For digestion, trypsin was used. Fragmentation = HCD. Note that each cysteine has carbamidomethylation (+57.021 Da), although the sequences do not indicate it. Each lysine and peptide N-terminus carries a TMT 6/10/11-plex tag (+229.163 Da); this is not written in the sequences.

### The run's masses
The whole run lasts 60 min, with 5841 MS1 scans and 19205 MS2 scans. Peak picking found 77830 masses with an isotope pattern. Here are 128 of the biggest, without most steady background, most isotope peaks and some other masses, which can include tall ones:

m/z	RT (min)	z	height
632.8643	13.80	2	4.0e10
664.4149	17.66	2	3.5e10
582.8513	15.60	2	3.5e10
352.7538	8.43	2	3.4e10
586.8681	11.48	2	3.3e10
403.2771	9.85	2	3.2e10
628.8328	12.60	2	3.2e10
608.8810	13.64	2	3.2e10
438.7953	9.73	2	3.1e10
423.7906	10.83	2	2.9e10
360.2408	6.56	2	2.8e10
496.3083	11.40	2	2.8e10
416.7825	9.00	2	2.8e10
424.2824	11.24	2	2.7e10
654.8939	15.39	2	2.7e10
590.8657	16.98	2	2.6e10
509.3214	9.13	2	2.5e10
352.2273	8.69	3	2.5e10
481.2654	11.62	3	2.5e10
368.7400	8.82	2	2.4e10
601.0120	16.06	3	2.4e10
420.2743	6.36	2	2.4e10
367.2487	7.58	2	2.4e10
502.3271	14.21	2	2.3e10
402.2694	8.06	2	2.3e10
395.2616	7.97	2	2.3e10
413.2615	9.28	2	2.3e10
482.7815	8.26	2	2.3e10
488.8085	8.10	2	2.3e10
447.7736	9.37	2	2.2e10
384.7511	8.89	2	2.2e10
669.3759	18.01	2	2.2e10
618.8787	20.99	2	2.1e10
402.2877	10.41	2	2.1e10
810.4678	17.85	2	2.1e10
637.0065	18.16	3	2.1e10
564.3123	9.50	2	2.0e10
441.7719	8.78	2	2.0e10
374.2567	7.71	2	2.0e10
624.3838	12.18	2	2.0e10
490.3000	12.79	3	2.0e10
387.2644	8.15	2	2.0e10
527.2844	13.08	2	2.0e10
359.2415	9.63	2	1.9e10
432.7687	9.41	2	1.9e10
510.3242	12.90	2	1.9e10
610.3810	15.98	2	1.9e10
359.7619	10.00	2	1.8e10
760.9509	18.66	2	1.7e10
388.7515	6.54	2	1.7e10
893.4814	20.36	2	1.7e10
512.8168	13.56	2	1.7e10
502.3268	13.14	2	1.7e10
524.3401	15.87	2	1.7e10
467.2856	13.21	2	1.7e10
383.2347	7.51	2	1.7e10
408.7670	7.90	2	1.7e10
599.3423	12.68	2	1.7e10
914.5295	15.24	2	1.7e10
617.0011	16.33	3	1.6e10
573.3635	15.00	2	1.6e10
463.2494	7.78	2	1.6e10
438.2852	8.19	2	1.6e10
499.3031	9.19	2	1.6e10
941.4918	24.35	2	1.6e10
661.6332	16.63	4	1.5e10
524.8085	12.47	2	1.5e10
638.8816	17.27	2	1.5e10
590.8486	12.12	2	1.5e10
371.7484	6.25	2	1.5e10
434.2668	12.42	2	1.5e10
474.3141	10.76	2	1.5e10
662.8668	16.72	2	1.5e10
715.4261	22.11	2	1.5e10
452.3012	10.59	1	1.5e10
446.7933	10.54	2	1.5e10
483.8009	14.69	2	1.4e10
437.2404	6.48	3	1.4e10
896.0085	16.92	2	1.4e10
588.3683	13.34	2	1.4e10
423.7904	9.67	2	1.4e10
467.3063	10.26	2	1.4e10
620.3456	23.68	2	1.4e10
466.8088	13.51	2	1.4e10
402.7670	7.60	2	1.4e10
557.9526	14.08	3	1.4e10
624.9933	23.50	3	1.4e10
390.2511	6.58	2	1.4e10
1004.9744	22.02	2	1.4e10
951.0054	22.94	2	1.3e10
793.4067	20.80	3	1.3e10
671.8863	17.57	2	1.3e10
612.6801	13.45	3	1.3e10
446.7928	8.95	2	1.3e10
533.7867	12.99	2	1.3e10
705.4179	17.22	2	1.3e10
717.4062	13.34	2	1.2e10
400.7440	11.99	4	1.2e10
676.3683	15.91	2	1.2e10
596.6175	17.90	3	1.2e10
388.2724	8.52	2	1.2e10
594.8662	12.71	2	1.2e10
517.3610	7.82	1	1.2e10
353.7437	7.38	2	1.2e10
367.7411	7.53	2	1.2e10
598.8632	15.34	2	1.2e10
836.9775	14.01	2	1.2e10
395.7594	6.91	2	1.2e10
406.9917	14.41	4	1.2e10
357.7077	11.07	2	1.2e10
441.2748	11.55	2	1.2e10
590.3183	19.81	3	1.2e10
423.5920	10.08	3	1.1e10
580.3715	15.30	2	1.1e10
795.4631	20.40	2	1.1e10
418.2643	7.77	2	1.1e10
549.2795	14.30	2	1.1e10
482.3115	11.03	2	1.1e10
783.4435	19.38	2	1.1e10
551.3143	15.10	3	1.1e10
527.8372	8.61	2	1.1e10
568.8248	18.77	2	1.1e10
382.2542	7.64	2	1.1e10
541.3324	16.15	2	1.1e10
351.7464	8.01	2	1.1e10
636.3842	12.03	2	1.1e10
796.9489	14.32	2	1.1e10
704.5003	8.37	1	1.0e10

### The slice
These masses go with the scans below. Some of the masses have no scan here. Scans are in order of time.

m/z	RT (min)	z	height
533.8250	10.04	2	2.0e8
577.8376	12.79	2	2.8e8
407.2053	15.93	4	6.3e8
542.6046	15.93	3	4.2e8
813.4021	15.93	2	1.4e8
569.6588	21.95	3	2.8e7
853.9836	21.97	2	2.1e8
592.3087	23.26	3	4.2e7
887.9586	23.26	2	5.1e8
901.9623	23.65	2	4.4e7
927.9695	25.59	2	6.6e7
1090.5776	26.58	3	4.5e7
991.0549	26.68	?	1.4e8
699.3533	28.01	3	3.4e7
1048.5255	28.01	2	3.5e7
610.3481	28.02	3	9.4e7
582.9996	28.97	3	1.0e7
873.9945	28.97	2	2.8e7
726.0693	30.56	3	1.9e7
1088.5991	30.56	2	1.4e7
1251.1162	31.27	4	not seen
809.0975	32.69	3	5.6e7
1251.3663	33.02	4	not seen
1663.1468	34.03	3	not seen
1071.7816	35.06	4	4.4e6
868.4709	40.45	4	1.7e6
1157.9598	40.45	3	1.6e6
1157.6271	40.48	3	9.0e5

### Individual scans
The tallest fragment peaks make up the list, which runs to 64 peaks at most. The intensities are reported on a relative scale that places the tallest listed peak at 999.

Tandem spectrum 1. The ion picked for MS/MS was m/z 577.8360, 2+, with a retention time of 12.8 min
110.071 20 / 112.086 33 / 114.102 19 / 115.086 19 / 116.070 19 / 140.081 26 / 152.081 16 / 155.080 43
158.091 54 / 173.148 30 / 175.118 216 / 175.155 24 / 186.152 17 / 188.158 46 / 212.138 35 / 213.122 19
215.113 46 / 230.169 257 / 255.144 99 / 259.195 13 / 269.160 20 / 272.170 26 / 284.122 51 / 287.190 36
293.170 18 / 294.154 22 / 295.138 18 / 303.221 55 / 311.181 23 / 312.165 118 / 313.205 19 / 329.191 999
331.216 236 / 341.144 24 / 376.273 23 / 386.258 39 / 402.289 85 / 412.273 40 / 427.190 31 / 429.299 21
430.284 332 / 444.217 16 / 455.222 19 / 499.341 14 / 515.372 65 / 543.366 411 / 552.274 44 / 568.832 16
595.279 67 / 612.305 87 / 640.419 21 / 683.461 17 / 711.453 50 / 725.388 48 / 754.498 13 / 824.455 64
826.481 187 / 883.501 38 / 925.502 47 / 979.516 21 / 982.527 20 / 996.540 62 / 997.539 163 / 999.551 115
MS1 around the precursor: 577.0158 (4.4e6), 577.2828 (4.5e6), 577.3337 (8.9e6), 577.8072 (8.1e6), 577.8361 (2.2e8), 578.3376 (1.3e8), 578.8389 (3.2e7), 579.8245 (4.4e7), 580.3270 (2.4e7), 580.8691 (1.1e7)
Top hit: TVLPADGPR
Match confidence: 99%
Peaks accounted for: 112.086 is Imm-R-NH3 | 155.080 is internal GP | 158.091 is y1-NH3 | 175.118 is y1 | 230.169 is whole tag | 255.144 is y2-NH3 | 272.170 is y2 | 284.122 is internal PAD | 303.221 is a1 | 311.181 is y3-H2O | 312.165 is y3-NH3 | 329.191 is y3 | 331.216 is b1 | 341.144 is internal PADG | 402.289 is a2 | 412.273 is b2-H2O | 427.190 is y4-NH3 | 430.284 is b2 | 444.217 is y4 | 515.372 is a3 | 543.366 is b3 | 568.832 is p-H2O++ | 595.279 is y6-NH3 | 612.305 is y6 | 640.419 is b4 | 683.461 is a5 | 711.453 is b5 | 725.388 is y7 | 824.455 is y8 | 826.481 is b6 | 883.501 is b7

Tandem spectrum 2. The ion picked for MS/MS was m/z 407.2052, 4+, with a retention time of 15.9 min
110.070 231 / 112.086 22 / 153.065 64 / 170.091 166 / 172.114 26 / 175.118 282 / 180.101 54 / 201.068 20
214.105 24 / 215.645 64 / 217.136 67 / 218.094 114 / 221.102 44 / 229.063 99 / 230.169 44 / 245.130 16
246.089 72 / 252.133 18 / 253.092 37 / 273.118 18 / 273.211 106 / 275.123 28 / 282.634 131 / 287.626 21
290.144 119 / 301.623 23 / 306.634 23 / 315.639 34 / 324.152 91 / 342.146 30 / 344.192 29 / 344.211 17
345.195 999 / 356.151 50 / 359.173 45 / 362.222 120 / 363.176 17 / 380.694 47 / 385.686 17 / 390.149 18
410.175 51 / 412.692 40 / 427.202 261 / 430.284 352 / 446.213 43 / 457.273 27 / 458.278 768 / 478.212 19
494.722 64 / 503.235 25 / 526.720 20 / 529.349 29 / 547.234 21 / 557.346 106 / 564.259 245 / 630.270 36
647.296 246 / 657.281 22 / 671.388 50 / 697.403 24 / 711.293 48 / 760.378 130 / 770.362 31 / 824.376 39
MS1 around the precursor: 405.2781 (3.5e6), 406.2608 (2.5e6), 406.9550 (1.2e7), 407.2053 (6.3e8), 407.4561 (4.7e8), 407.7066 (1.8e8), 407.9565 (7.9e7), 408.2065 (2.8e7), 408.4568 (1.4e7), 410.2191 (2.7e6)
Top hit: DIVNMLM[+15.9949]HHDR
Match confidence: 99%
Peaks accounted for: 110.070 is Imm-H | 112.086 is Imm-R-NH3 | 175.118 is y1 | 214.105 is y3++ | 217.136 is internal ML-CO | 218.094 is internal NM-CO | 230.169 is whole tag | 245.130 is internal ML | 246.089 is internal NM | 253.092 is internal HD | 273.118 is y2-NH3 | 275.123 is internal HH | 282.634 is y4++ | 290.144 is y2 | 324.152 is y5-CH4SO++ | 345.195 is b1 | 356.151 is y5++ | 359.173 is internal NML | 380.694 is y6-CH4SO++ | 390.149 is internal HHD | 410.175 is y3-NH3 | 412.692 is y6++ | 427.202 is y3 | 430.284 is a2 | 446.213 is y7-CH4SO++ | 458.278 is b2 | 478.212 is y7++ | 526.720 is y8-NH3++ | 529.349 is a3 | 547.234 is y4-NH3 | 557.346 is b3 | 564.259 is y4 | 647.296 is y5-CH4SO | 671.388 is b4 | 711.293 is y5 | 760.378 is y6-CH4SO | 824.376 is y6

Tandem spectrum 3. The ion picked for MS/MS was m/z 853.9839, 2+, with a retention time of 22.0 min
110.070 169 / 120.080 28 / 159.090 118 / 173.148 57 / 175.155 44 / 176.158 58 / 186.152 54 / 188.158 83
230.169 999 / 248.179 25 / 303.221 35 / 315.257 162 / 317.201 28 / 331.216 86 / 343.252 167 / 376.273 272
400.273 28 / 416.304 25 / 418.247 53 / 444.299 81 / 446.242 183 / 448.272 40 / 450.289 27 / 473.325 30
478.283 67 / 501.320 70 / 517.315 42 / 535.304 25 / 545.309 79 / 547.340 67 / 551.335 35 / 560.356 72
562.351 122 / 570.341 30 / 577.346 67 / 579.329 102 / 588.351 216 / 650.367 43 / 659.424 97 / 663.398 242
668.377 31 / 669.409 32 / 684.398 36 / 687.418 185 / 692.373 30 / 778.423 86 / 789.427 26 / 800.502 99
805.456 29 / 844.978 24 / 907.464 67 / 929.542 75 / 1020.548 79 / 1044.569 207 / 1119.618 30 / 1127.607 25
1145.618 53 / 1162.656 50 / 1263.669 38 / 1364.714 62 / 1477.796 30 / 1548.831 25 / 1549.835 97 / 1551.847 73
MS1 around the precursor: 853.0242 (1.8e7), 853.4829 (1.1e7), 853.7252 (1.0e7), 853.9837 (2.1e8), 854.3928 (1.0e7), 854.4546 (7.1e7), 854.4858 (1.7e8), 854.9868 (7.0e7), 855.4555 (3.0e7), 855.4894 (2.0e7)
Top hit: LTGSVLEDTWK
Match confidence: 99%
Peaks accounted for: 159.090 is Imm-W | 230.169 is whole tag | 315.257 is a1 | 343.252 is b1 | 376.273 is y1 | 416.304 is a2 | 444.299 is b2 | 473.325 is a3 | 501.320 is b3 | 560.356 is a4 | 562.351 is y2 | 570.341 is b4-H2O | 588.351 is b4 | 659.424 is a5 | 663.398 is y3 | 669.409 is b5-H2O | 687.418 is b5 | 778.423 is y4 | 800.502 is b6 | 844.978 is p-H2O++ | 907.464 is y5 | 929.542 is b7 | 1020.548 is y6 | 1044.569 is b8 | 1119.618 is y7 | 1127.607 is b9-H2O | 1145.618 is b9 | 1263.669 is y9 | 1364.714 is y10

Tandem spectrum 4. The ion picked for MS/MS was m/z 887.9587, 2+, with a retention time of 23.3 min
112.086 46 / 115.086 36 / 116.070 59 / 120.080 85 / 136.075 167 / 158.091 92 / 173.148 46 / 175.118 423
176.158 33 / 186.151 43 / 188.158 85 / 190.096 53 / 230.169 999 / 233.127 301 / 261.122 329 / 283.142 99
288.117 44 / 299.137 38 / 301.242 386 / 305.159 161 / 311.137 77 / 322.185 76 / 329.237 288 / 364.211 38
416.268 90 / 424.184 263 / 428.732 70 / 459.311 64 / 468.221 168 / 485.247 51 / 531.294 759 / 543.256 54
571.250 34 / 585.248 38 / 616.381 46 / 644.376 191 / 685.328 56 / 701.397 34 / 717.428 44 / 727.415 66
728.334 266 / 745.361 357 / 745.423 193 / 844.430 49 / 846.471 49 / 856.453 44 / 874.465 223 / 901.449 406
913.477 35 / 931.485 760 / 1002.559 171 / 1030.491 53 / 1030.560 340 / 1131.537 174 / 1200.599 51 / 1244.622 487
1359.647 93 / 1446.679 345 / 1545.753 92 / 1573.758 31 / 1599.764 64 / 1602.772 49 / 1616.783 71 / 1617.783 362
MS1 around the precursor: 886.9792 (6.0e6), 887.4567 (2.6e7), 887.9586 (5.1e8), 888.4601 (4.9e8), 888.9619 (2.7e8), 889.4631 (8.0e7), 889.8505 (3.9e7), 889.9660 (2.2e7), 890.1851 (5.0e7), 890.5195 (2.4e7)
Top hit: VSDLTEGVPYYFR
Match confidence: 99%
Peaks accounted for: 112.086 is Imm-R-NH3 | 120.080 is Imm-F | 136.075 is Imm-Y | 158.091 is y1-NH3 | 175.118 is y1 | 230.169 is whole tag | 233.127 is internal PY-CO | 261.122 is internal PY | 283.142 is internal YF-CO | 288.117 is internal TEG | 301.242 is a1 | 305.159 is y2-NH3 | 311.137 is internal YF | 322.185 is y2 | 329.237 is b1 | 416.268 is b2 | 424.184 is internal PYY | 468.221 is y3-NH3 | 485.247 is y3 | 531.294 is b3 | 571.250 is internal PYYF | 616.381 is a4 | 644.376 is b4 | 717.428 is a5 | 727.415 is b5-H2O | 728.334 is y5-NH3 | 745.361 is y5 | 745.423 is b5 | 844.430 is y6 | 846.471 is a6 | 856.453 is b6-H2O | 874.465 is b6 | 901.449 is y7 | 913.477 is b7-H2O | 931.485 is b7 | 1002.559 is a8 | 1030.491 is y8 | 1030.560 is b8 | 1131.537 is y9 | 1244.622 is y10 | 1359.647 is y11 | 1446.679 is y12

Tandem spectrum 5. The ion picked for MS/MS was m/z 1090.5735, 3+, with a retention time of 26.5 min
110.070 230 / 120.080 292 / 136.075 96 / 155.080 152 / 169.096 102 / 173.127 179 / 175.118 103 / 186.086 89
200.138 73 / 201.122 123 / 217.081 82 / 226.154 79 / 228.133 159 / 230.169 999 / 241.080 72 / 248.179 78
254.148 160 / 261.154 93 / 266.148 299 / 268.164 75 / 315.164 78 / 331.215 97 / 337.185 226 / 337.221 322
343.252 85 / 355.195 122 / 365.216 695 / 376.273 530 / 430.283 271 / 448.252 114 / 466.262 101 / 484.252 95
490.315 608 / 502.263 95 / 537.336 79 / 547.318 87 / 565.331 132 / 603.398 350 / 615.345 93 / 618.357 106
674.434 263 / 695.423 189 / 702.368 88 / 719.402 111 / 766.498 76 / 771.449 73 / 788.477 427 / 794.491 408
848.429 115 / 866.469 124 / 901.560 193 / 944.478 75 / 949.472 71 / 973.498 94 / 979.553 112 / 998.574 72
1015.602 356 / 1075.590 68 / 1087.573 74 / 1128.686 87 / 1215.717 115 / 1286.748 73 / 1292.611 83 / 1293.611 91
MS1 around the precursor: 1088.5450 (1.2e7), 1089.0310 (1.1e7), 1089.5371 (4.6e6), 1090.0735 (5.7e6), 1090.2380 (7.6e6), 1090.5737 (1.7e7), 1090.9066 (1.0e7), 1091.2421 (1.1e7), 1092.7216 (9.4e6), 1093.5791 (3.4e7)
Top hit: not identified

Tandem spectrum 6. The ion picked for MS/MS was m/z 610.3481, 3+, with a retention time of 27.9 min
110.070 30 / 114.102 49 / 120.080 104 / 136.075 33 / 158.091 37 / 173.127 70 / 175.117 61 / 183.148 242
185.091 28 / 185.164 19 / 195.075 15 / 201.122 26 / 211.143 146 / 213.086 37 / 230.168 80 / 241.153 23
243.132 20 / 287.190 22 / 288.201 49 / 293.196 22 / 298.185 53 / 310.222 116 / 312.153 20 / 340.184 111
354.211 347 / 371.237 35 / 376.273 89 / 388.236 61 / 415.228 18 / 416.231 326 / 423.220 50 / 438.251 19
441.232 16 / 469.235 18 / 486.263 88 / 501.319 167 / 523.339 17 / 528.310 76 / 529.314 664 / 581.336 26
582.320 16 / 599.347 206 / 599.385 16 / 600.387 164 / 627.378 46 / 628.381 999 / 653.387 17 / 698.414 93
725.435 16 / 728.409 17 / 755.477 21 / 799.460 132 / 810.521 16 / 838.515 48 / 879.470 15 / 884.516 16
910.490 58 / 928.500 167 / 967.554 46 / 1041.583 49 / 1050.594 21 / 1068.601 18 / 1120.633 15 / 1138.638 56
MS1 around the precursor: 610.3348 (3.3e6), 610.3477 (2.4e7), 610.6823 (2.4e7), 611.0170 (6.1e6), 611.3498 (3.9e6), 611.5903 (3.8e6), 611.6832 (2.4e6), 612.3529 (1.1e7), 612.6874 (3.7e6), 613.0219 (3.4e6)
Top hit: not identified

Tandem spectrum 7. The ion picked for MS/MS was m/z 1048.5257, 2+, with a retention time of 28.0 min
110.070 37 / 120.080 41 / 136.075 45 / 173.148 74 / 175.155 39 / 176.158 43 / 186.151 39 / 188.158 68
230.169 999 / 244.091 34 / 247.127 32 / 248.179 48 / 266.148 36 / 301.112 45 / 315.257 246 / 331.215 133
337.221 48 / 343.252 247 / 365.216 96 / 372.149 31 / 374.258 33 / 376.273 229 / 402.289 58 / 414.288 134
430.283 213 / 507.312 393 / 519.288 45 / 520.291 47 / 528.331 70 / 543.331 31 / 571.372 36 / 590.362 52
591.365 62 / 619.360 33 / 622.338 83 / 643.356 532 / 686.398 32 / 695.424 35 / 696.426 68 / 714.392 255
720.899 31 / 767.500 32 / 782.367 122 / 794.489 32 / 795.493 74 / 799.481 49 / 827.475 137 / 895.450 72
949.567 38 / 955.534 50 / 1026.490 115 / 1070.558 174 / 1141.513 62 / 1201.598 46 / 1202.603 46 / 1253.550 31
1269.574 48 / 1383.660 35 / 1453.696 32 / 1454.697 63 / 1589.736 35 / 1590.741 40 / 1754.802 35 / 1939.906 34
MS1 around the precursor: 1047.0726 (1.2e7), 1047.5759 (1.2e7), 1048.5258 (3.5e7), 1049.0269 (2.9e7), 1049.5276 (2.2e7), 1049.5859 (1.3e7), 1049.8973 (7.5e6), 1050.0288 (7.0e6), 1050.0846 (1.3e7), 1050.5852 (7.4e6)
Top hit: IANDAIQDMLCDMK
Match confidence: 99%
Peaks accounted for: 230.169 is whole tag | 244.091 is internal QD | 301.112 is internal AND | 315.257 is a1 | 343.252 is b1 | 372.149 is internal ANDA | 376.273 is y1 | 414.288 is b2 | 507.312 is y2 | 528.331 is b3 | 622.338 is y3 | 643.356 is b4 | 686.398 is a5 | 714.392 is b5 | 782.367 is y4 | 799.481 is a6 | 827.475 is b6 | 895.450 is y5 | 955.534 is b7 | 1026.490 is y6 | 1070.558 is b8 | 1141.513 is y7 | 1201.598 is b9 | 1202.603 is b9 isotope | 1269.574 is y8 | 1453.696 is y10 | 1589.736 is b12 | 1590.741 is b12 isotope

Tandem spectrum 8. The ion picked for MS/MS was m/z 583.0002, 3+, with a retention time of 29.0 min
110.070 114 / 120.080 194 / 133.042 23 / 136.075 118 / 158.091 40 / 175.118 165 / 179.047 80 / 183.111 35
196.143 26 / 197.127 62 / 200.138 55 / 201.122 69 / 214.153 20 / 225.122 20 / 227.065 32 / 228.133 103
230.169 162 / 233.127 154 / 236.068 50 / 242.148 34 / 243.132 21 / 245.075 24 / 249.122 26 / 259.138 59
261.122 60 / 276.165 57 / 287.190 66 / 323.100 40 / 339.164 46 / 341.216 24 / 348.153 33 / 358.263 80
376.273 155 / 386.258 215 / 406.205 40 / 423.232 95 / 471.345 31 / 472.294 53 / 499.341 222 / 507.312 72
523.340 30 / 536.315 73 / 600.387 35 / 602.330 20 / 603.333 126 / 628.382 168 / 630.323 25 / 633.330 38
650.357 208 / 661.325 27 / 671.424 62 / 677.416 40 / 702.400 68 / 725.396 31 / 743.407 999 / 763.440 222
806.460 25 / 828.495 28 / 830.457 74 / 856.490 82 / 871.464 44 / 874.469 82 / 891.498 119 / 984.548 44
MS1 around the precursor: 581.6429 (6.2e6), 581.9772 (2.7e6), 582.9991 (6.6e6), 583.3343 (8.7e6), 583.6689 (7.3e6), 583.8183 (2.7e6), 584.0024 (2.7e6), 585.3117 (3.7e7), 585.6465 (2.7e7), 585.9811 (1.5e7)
Top hit: GVLEDIQLNLFTR
Match confidence: 99%
Peaks accounted for: 120.080 is Imm-F | 158.091 is y1-NH3 | 175.118 is y1 | 200.138 is internal LN-CO | 214.153 is internal IQ-CO | 225.122 is internal LE-H2O | 227.065 is internal ED-H2O | 228.133 is internal LN | 230.169 is whole tag | 242.148 is internal IQ | 243.132 is internal LE | 245.075 is internal ED | 249.122 is internal FT | 259.138 is y2-NH3 | 276.165 is y2 | 287.190 is b1 | 341.216 is internal LNL | 358.263 is a2 | 386.258 is b2 | 406.205 is y3-NH3 | 423.232 is y3 | 471.345 is a3 | 499.341 is b3 | 536.315 is y4 | 600.387 is a4 | 628.382 is b4 | 633.330 is y5-NH3 | 650.357 is y5 | 725.396 is b5-H2O | 743.407 is b5 | 763.440 is y6 | 828.495 is a6 | 856.490 is b6 | 874.469 is y7-NH3 | 891.498 is y7 | 984.548 is b7

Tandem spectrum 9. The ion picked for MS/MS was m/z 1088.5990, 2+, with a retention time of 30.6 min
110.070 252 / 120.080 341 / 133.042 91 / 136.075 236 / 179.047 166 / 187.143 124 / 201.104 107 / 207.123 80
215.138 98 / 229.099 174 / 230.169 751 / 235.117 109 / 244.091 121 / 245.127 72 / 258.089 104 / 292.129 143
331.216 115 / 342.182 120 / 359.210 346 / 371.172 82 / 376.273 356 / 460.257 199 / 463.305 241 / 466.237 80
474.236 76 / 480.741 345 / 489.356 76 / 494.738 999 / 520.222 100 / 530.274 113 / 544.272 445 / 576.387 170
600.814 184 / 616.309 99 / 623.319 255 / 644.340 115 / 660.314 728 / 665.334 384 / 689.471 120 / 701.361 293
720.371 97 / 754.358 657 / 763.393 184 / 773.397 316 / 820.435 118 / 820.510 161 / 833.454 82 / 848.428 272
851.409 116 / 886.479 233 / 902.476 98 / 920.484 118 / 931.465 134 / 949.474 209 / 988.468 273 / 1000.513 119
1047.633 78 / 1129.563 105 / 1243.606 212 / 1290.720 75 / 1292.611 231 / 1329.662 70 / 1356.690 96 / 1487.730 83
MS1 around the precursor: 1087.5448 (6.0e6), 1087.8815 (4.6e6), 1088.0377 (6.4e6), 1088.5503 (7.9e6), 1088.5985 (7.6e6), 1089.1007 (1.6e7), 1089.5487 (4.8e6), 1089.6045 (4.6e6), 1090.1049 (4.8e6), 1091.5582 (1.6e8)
Top hit: EWDLLNENIMLLSK
Match confidence: 99%
Peaks accounted for: 230.169 is whole tag | 331.216 is a1 | 359.210 is b1 | 376.273 is y1 | 463.305 is y2 | 576.387 is y3 | 660.314 is b3 | 689.471 is y4 | 773.397 is b4 | 820.510 is y5 | 886.479 is b5 | 1047.633 is y7 | 1129.563 is b7 | 1243.606 is b8 | 1290.720 is y9 | 1356.690 is b9 | 1487.730 is b10

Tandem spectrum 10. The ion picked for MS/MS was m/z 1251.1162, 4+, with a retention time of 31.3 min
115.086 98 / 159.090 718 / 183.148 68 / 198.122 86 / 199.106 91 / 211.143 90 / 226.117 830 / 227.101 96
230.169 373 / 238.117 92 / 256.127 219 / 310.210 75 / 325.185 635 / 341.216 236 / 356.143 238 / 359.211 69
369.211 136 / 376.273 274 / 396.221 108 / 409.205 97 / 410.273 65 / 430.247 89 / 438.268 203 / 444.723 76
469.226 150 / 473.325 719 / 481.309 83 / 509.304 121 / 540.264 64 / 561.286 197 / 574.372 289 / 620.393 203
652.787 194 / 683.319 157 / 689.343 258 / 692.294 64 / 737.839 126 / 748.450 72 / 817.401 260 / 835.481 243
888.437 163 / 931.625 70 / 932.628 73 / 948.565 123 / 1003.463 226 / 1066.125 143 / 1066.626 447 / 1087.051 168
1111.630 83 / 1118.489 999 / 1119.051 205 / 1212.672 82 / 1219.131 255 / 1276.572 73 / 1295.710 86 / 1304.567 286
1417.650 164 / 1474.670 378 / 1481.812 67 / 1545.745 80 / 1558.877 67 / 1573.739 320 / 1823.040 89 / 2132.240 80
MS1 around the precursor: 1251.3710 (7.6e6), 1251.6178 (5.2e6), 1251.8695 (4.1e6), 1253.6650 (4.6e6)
Top hit: EAMQQADDWLGVPQVIAPEEIVDPNVDEHSVM[+15.9949]TYLSQFPK via the M+1 peak
Match confidence: 55%
Could also be: EAMQQADDWLGVPQVIAPEEIVDP[+15.9949]NVDEHSVMTYLSQFPK via the M+1 peak, 25%; EAMQQADDWLGVPQVIAPEEIVDPNVDEH[+15.9949]SVMTYLSQFPK via the M+1 peak, 15%
Positional isomers that this scan does not fully resolve.
Peaks accounted for (best match): 159.090 is Imm-W | 198.122 is internal PQ-CO | 199.106 is internal PE-CO | 226.117 is internal PQ | 227.101 is internal PE | 230.169 is whole tag | 325.185 is internal VPQ | 341.216 is internal QVI | 356.143 is internal PEE | 359.211 is b1 | 376.273 is y1 | 430.247 is b2 | 438.268 is internal PQVI | 469.226 is internal PEEI | 473.325 is y2 | 509.304 is internal PQVIA | 561.286 is b3 | 620.393 is y3 | 683.319 is internal PEEIVD | 689.343 is b4 | 692.294 is internal PNVDEH | 748.450 is y4 | 817.401 is b5 | 835.481 is y5 | 888.437 is b6 | 948.565 is y6 | 1003.463 is b7 | 1087.051 is y17-CH4SO++ | 1111.630 is y7 | 1118.489 is b8 | 1119.051 is y17++ | 1212.672 is y8 | 1276.572 is a9 | 1295.710 is y9-CH4SO | 1304.567 is b9 | 1417.650 is b10 | 1474.670 is b11 | 1481.812 is y11-CH4SO | 1545.745 is a12 | 1573.739 is b12

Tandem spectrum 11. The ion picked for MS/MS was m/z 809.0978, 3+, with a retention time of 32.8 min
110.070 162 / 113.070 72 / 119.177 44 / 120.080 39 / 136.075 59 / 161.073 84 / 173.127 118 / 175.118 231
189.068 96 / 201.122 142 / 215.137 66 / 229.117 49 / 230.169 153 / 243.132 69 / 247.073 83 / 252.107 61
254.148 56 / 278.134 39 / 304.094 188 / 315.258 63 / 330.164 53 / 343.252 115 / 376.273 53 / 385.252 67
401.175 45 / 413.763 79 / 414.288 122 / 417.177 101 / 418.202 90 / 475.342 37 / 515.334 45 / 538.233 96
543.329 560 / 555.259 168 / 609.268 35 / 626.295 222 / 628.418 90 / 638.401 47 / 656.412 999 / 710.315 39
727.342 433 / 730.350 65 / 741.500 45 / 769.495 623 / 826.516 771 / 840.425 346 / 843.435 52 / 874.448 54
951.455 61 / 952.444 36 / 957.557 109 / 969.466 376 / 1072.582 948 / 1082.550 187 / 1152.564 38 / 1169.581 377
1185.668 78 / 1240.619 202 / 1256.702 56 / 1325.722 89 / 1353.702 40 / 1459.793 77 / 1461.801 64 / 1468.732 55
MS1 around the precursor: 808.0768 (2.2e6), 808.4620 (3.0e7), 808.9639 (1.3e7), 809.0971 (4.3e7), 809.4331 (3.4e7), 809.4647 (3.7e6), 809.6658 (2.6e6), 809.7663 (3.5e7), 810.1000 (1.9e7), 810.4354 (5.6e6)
Top hit: IAELLGMDLASLEITAHNER
Match confidence: 99%
Peaks accounted for: 110.070 is Imm-H | 161.073 is internal GM-CO | 173.127 is internal SL-CO | 175.118 is y1 | 189.068 is internal GM | 201.122 is internal SL | 215.137 is internal IT | 229.117 is internal DL | 230.169 is whole tag | 243.132 is internal EL | 247.073 is internal MD | 252.107 is internal HN | 278.134 is y4++ | 304.094 is internal GMD | 315.258 is a1 | 330.164 is internal SLE | 343.252 is b1 | 401.175 is y3-NH3 | 414.288 is b2 | 417.177 is internal LGMD | 418.202 is y3 | 515.334 is a3 | 538.233 is y4-NH3 | 543.329 is b3 | 555.259 is y4 | 609.268 is y5-NH3 | 626.295 is y5 | 628.418 is a4 | 638.401 is b4-H2O | 656.412 is b4 | 710.315 is y6-NH3 | 727.342 is y6 | 741.500 is a5 | 769.495 is b5 | 826.516 is b6 | 840.425 is y7 | 951.455 is y8-H2O | 952.444 is y8-NH3 | 957.557 is b7 | 969.466 is y8 | 1072.582 is b8 | 1082.550 is y9 | 1152.564 is y10-NH3 | 1169.581 is y10 | 1185.668 is b9 | 1240.619 is y11 | 1256.702 is b10 | 1325.722 is b11-H2O | 1353.702 is y12 | 1468.732 is y13

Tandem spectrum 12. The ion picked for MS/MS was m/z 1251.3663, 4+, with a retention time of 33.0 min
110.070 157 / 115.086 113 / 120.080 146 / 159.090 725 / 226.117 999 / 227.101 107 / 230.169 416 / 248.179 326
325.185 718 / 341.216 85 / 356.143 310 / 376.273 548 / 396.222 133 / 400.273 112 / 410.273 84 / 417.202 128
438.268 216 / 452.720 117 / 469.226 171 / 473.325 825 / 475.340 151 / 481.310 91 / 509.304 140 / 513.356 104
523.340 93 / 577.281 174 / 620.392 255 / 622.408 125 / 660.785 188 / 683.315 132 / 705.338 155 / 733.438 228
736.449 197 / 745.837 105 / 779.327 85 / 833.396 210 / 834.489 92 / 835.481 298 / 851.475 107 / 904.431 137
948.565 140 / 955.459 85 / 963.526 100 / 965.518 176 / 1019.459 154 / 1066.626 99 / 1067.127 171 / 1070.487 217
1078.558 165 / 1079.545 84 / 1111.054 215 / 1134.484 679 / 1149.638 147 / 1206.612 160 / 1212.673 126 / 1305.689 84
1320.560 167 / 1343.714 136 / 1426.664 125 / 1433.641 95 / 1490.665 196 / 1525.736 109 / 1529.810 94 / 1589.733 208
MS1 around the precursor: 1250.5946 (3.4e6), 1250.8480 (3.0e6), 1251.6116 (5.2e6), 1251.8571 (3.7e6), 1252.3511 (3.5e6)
Top hit: EAM[+15.9949]QQADDWLGVPQVIAPEEIVDPNVDEHSVMTYLSQFPK via the M+2 peak
Match confidence: 90%
Peaks accounted for: 110.070 is Imm-H | 120.080 is Imm-F | 159.090 is Imm-W | 226.117 is internal PQ | 227.101 is internal PE | 230.169 is whole tag | 325.185 is internal VPQ | 341.216 is internal QVI | 356.143 is internal PEE | 376.273 is y1 | 438.268 is internal PQVI | 469.226 is internal PEEI | 473.325 is y2 | 509.304 is internal PQVIA | 577.281 is b3 | 620.392 is y3 | 683.315 is internal PEEIVD | 705.338 is b4 | 833.396 is b5 | 835.481 is y5 | 904.431 is b6 | 948.565 is y6 | 955.459 is b7-CH4SO | 1019.459 is b7 | 1070.487 is b8-CH4SO | 1111.054 is y17++ | 1134.484 is b8 | 1212.673 is y8 | 1320.560 is b9 | 1343.714 is y9 | 1426.664 is b11-CH4SO | 1433.641 is b10 | 1490.665 is b11 | 1525.736 is b12-CH4SO | 1529.810 is y11 | 1589.733 is b12

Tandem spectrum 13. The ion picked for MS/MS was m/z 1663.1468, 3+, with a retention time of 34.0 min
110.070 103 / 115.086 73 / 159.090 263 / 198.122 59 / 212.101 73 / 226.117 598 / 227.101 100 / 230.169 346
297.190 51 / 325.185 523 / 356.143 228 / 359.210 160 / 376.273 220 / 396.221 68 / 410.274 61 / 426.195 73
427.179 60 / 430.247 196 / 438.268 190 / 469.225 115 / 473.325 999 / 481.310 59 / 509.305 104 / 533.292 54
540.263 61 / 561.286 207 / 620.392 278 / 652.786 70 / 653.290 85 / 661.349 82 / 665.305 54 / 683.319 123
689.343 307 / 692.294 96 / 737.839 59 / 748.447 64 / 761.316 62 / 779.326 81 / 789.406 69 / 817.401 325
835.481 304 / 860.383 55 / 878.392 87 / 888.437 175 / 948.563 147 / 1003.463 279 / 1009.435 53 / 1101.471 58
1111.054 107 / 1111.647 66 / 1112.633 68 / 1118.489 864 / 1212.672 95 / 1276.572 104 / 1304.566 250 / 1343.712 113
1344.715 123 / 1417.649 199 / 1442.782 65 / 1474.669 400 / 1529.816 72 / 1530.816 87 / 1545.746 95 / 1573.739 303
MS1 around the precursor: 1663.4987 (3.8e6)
Top hit: EAMQQADDWLGVPQ[+0.9840]VIAPEEIVDPNVDEHSVMTYLSQFPK via the M+2 peak
Match confidence: 50%
Could also be: EAMQQADDWLGVPQVIAPEEIVDPNVDEHSVMTYLSQFPK via the M+3 peak, 25%; EAMQQADDWLGVPQVIAPEEIVDPN[+0.9840]VDEHSVMTYLSQFPK via the M+2 peak, 10%
Deamidation and a 13C precursor both add about 1 Da.
Peaks accounted for (best match): 110.070 is Imm-H | 159.090 is Imm-W | 212.101 is internal PN | 227.101 is internal PQ[+0.9840] | 230.169 is whole tag | 356.143 is internal PEE | 359.210 is b1 | 376.273 is y1 | 426.195 is internal VDPN | 427.179 is internal APEE | 430.247 is b2 | 469.225 is internal PEEI | 473.325 is y2 | 533.292 is a3 | 561.286 is b3 | 620.392 is y3 | 661.349 is a4 | 683.319 is internal PEEIVD | 689.343 is b4 | 692.294 is internal PNVDEH | 748.447 is y4 | 789.406 is a5 | 817.401 is b5 | 835.481 is y5 | 888.437 is b6 | 948.563 is y6 | 1003.463 is b7 | 1101.471 is b8-NH3 | 1111.054 is y17++ | 1118.489 is b8 | 1212.672 is y8 | 1276.572 is a9 | 1304.566 is b9 | 1343.712 is y9 | 1344.715 is y9 isotope | 1417.649 is b10 | 1442.782 is y10 | 1474.669 is b11 | 1529.816 is y11 | 1530.816 is y11 isotope | 1545.746 is a12 | 1573.739 is b12

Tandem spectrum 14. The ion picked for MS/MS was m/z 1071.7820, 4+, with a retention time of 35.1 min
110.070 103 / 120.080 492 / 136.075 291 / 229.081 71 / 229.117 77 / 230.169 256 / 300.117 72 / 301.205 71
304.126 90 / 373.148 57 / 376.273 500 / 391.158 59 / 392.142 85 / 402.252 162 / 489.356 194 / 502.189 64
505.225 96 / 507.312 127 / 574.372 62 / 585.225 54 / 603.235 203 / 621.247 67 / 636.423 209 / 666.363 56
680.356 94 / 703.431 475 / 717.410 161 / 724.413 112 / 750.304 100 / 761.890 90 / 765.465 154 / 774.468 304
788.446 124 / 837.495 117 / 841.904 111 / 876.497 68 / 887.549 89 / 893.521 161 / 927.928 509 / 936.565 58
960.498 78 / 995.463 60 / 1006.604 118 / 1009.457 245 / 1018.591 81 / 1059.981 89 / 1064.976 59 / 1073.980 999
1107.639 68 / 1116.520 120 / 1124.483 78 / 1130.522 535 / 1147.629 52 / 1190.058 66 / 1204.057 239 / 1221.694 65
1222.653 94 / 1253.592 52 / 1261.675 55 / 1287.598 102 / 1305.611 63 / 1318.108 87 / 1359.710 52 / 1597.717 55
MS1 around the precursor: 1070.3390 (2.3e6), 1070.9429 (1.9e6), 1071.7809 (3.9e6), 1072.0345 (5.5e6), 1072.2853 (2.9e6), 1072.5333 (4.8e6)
Top hit: ATPPQIVNGDHYCGDYELFVEAVEQNTLQEFLK via the M+1 peak
Match confidence: 98%
Peaks accounted for: 110.070 is Imm-H | 120.080 is Imm-F | 136.075 is Imm-Y | 229.117 is internal VE | 230.169 is whole tag | 301.205 is b1 | 376.273 is y1 | 402.252 is b2 | 489.356 is y2 | 636.423 is y3 | 680.356 is b11++ | 724.413 is b5 | 761.890 is b12++ | 765.465 is y4 | 837.495 is b6 | 841.904 is b13++ | 876.497 is y5-NH3 | 893.521 is y5 | 927.928 is b15++ | 936.565 is b7 | 1006.604 is y6 | 1009.457 is b16++ | 1064.976 is b17-H2O++ | 1073.980 is b17++ | 1116.520 is y26+++ | 1130.522 is b18++ | 1204.057 is b19++ | 1221.694 is y8 | 1222.653 is b10 | 1253.592 is b20++ | 1318.108 is b21++ | 1359.710 is b11

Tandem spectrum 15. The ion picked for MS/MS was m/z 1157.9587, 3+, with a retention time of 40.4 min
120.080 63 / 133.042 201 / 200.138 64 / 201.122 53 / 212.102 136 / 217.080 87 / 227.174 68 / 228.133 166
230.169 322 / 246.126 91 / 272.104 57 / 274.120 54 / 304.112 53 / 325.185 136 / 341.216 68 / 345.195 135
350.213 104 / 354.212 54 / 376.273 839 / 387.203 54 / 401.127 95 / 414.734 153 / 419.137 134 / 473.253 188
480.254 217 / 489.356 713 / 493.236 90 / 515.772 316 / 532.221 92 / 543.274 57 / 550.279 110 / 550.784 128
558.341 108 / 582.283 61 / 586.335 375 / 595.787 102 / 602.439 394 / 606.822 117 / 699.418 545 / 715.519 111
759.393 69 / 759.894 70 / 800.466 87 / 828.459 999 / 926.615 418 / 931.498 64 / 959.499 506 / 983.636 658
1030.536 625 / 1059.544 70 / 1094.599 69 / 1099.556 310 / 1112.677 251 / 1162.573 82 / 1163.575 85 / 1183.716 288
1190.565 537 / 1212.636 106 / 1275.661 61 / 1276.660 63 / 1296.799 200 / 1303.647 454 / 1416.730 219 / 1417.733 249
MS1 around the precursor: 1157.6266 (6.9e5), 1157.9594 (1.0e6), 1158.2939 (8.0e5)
Top hit: DQIIEMACLITDSDLNILAEGPNLIIK via the M+1 peak
Match confidence: 95%
Could also be: DQIIEMACLITDSDLN[+0.9840]ILAEGPNLIIK, 5%
Deamidation and a 13C precursor both add about 1 Da.
Peaks accounted for (best match): 133.042 is Imm-C(cam) | 200.138 is internal LN-CO | 212.102 is internal PN | 217.080 is internal TD | 227.174 is internal II | 228.133 is internal LN | 230.169 is whole tag | 246.126 is internal CL-CO | 274.120 is internal CL | 304.112 is internal TDS | 325.185 is internal PNL | 341.216 is internal LNI | 345.195 is b1 | 376.273 is y1 | 387.203 is internal CLI | 419.137 is internal TDSD | 473.253 is b2 | 489.356 is y2 | 558.341 is a3 | 586.335 is b3 | 602.439 is y3 | 699.418 is b4 | 715.519 is y4 | 800.466 is a5 | 828.459 is b5 | 926.615 is y6 | 959.499 is b6 | 983.636 is y7 | 1030.536 is b7 | 1112.677 is y8 | 1162.573 is a8 | 1163.575 is a8 isotope | 1183.716 is y9 | 1190.565 is b8 | 1275.661 is a9 | 1276.660 is a9 isotope | 1296.799 is y10 | 1303.647 is b9 | 1416.730 is b10 | 1417.733 is b10 isotope

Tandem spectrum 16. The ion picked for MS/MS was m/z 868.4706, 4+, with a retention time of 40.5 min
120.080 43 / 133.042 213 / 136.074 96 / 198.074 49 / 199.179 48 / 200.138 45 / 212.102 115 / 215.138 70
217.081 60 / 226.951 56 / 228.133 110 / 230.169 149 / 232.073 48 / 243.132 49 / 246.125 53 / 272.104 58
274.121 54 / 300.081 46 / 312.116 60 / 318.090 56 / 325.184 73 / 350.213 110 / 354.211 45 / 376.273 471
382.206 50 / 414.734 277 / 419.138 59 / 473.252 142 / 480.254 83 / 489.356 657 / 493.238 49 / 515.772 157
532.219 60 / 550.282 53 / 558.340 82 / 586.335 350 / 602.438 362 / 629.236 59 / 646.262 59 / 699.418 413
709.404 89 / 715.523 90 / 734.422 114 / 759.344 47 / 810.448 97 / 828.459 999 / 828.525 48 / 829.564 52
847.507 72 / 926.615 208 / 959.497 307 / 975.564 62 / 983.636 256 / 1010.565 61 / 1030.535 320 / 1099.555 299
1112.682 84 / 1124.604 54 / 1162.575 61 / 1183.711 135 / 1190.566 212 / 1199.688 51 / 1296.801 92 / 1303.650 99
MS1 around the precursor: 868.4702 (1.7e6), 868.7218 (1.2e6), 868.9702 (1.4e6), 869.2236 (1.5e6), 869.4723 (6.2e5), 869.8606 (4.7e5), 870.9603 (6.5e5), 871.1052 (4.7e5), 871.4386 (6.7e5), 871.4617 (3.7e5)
Top hit: DQIIEMACLITDSDLNILAEGPNLIIK
Match confidence: 99%
Peaks accounted for: 133.042 is Imm-C(cam) | 200.138 is internal LN-CO | 212.102 is internal PN | 215.138 is internal IT | 217.081 is internal TD | 228.133 is internal LN | 230.169 is whole tag | 232.073 is internal AC | 243.132 is internal IE | 246.125 is internal CL-CO | 274.121 is internal CL | 300.081 is internal DSD-H2O | 318.090 is internal DSD | 325.184 is internal PNL | 376.273 is y1 | 382.206 is internal GPNL | 419.138 is internal TDSD | 473.252 is b2 | 489.356 is y2 | 558.340 is a3 | 586.335 is b3 | 602.438 is y3 | 699.418 is b4 | 715.523 is y4 | 810.448 is b5-H2O | 828.459 is b5 | 829.564 is y5 | 926.615 is y6 | 959.497 is b6 | 983.636 is y7 | 1030.535 is b7 | 1112.682 is y8 | 1162.575 is a8 | 1183.711 is y9 | 1190.566 is b8 | 1296.801 is y10 | 1303.650 is b9

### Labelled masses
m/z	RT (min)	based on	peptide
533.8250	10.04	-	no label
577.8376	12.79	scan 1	TVLPADGPR
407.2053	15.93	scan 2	DIVNMLM[+15.9949]HHDR
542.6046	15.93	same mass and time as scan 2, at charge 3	DIVNMLM[+15.9949]HHDR
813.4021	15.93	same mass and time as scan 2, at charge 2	DIVNMLM[+15.9949]HHDR
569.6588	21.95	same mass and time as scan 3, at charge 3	LTGSVLEDTWK
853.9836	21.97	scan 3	LTGSVLEDTWK
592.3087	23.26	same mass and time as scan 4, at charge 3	VSDLTEGVPYYFR
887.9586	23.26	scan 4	VSDLTEGVPYYFR
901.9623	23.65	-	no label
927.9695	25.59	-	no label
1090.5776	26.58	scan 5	no label
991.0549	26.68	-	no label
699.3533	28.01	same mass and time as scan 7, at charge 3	IANDAIQDMLCDMK
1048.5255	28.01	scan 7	IANDAIQDMLCDMK
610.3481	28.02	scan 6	no label
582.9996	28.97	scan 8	GVLEDIQLNLFTR
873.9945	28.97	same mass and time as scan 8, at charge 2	GVLEDIQLNLFTR
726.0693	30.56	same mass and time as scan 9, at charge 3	EWDLLNENIMLLSK
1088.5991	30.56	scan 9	EWDLLNENIMLLSK
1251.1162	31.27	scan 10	EAMQQADDWLGVPQVIAPEEIVDPNVDEHSVM[+15.9949]TYLSQFPK via the M+1 peak (site uncertain)
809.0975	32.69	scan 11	IAELLGMDLASLEITAHNER
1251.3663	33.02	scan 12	EAM[+15.9949]QQADDWLGVPQVIAPEEIVDPNVDEHSVMTYLSQFPK via the M+2 peak
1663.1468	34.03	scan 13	EAMQQADDWLGVPQ[+0.9840]VIAPEEIVDPNVDEHSVMTYLSQFPK via the M+2 peak (uncertain)
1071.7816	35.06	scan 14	ATPPQIVNGDHYCGDYELFVEAVEQNTLQEFLK via the M+1 peak
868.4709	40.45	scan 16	DQIIEMACLITDSDLNILAEGPNLIIK
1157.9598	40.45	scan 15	DQIIEMACLITDSDLNILAEGPNLIIK via the M+1 peak
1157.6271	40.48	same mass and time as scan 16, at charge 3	DQIIEMACLITDSDLNILAEGPNLIIK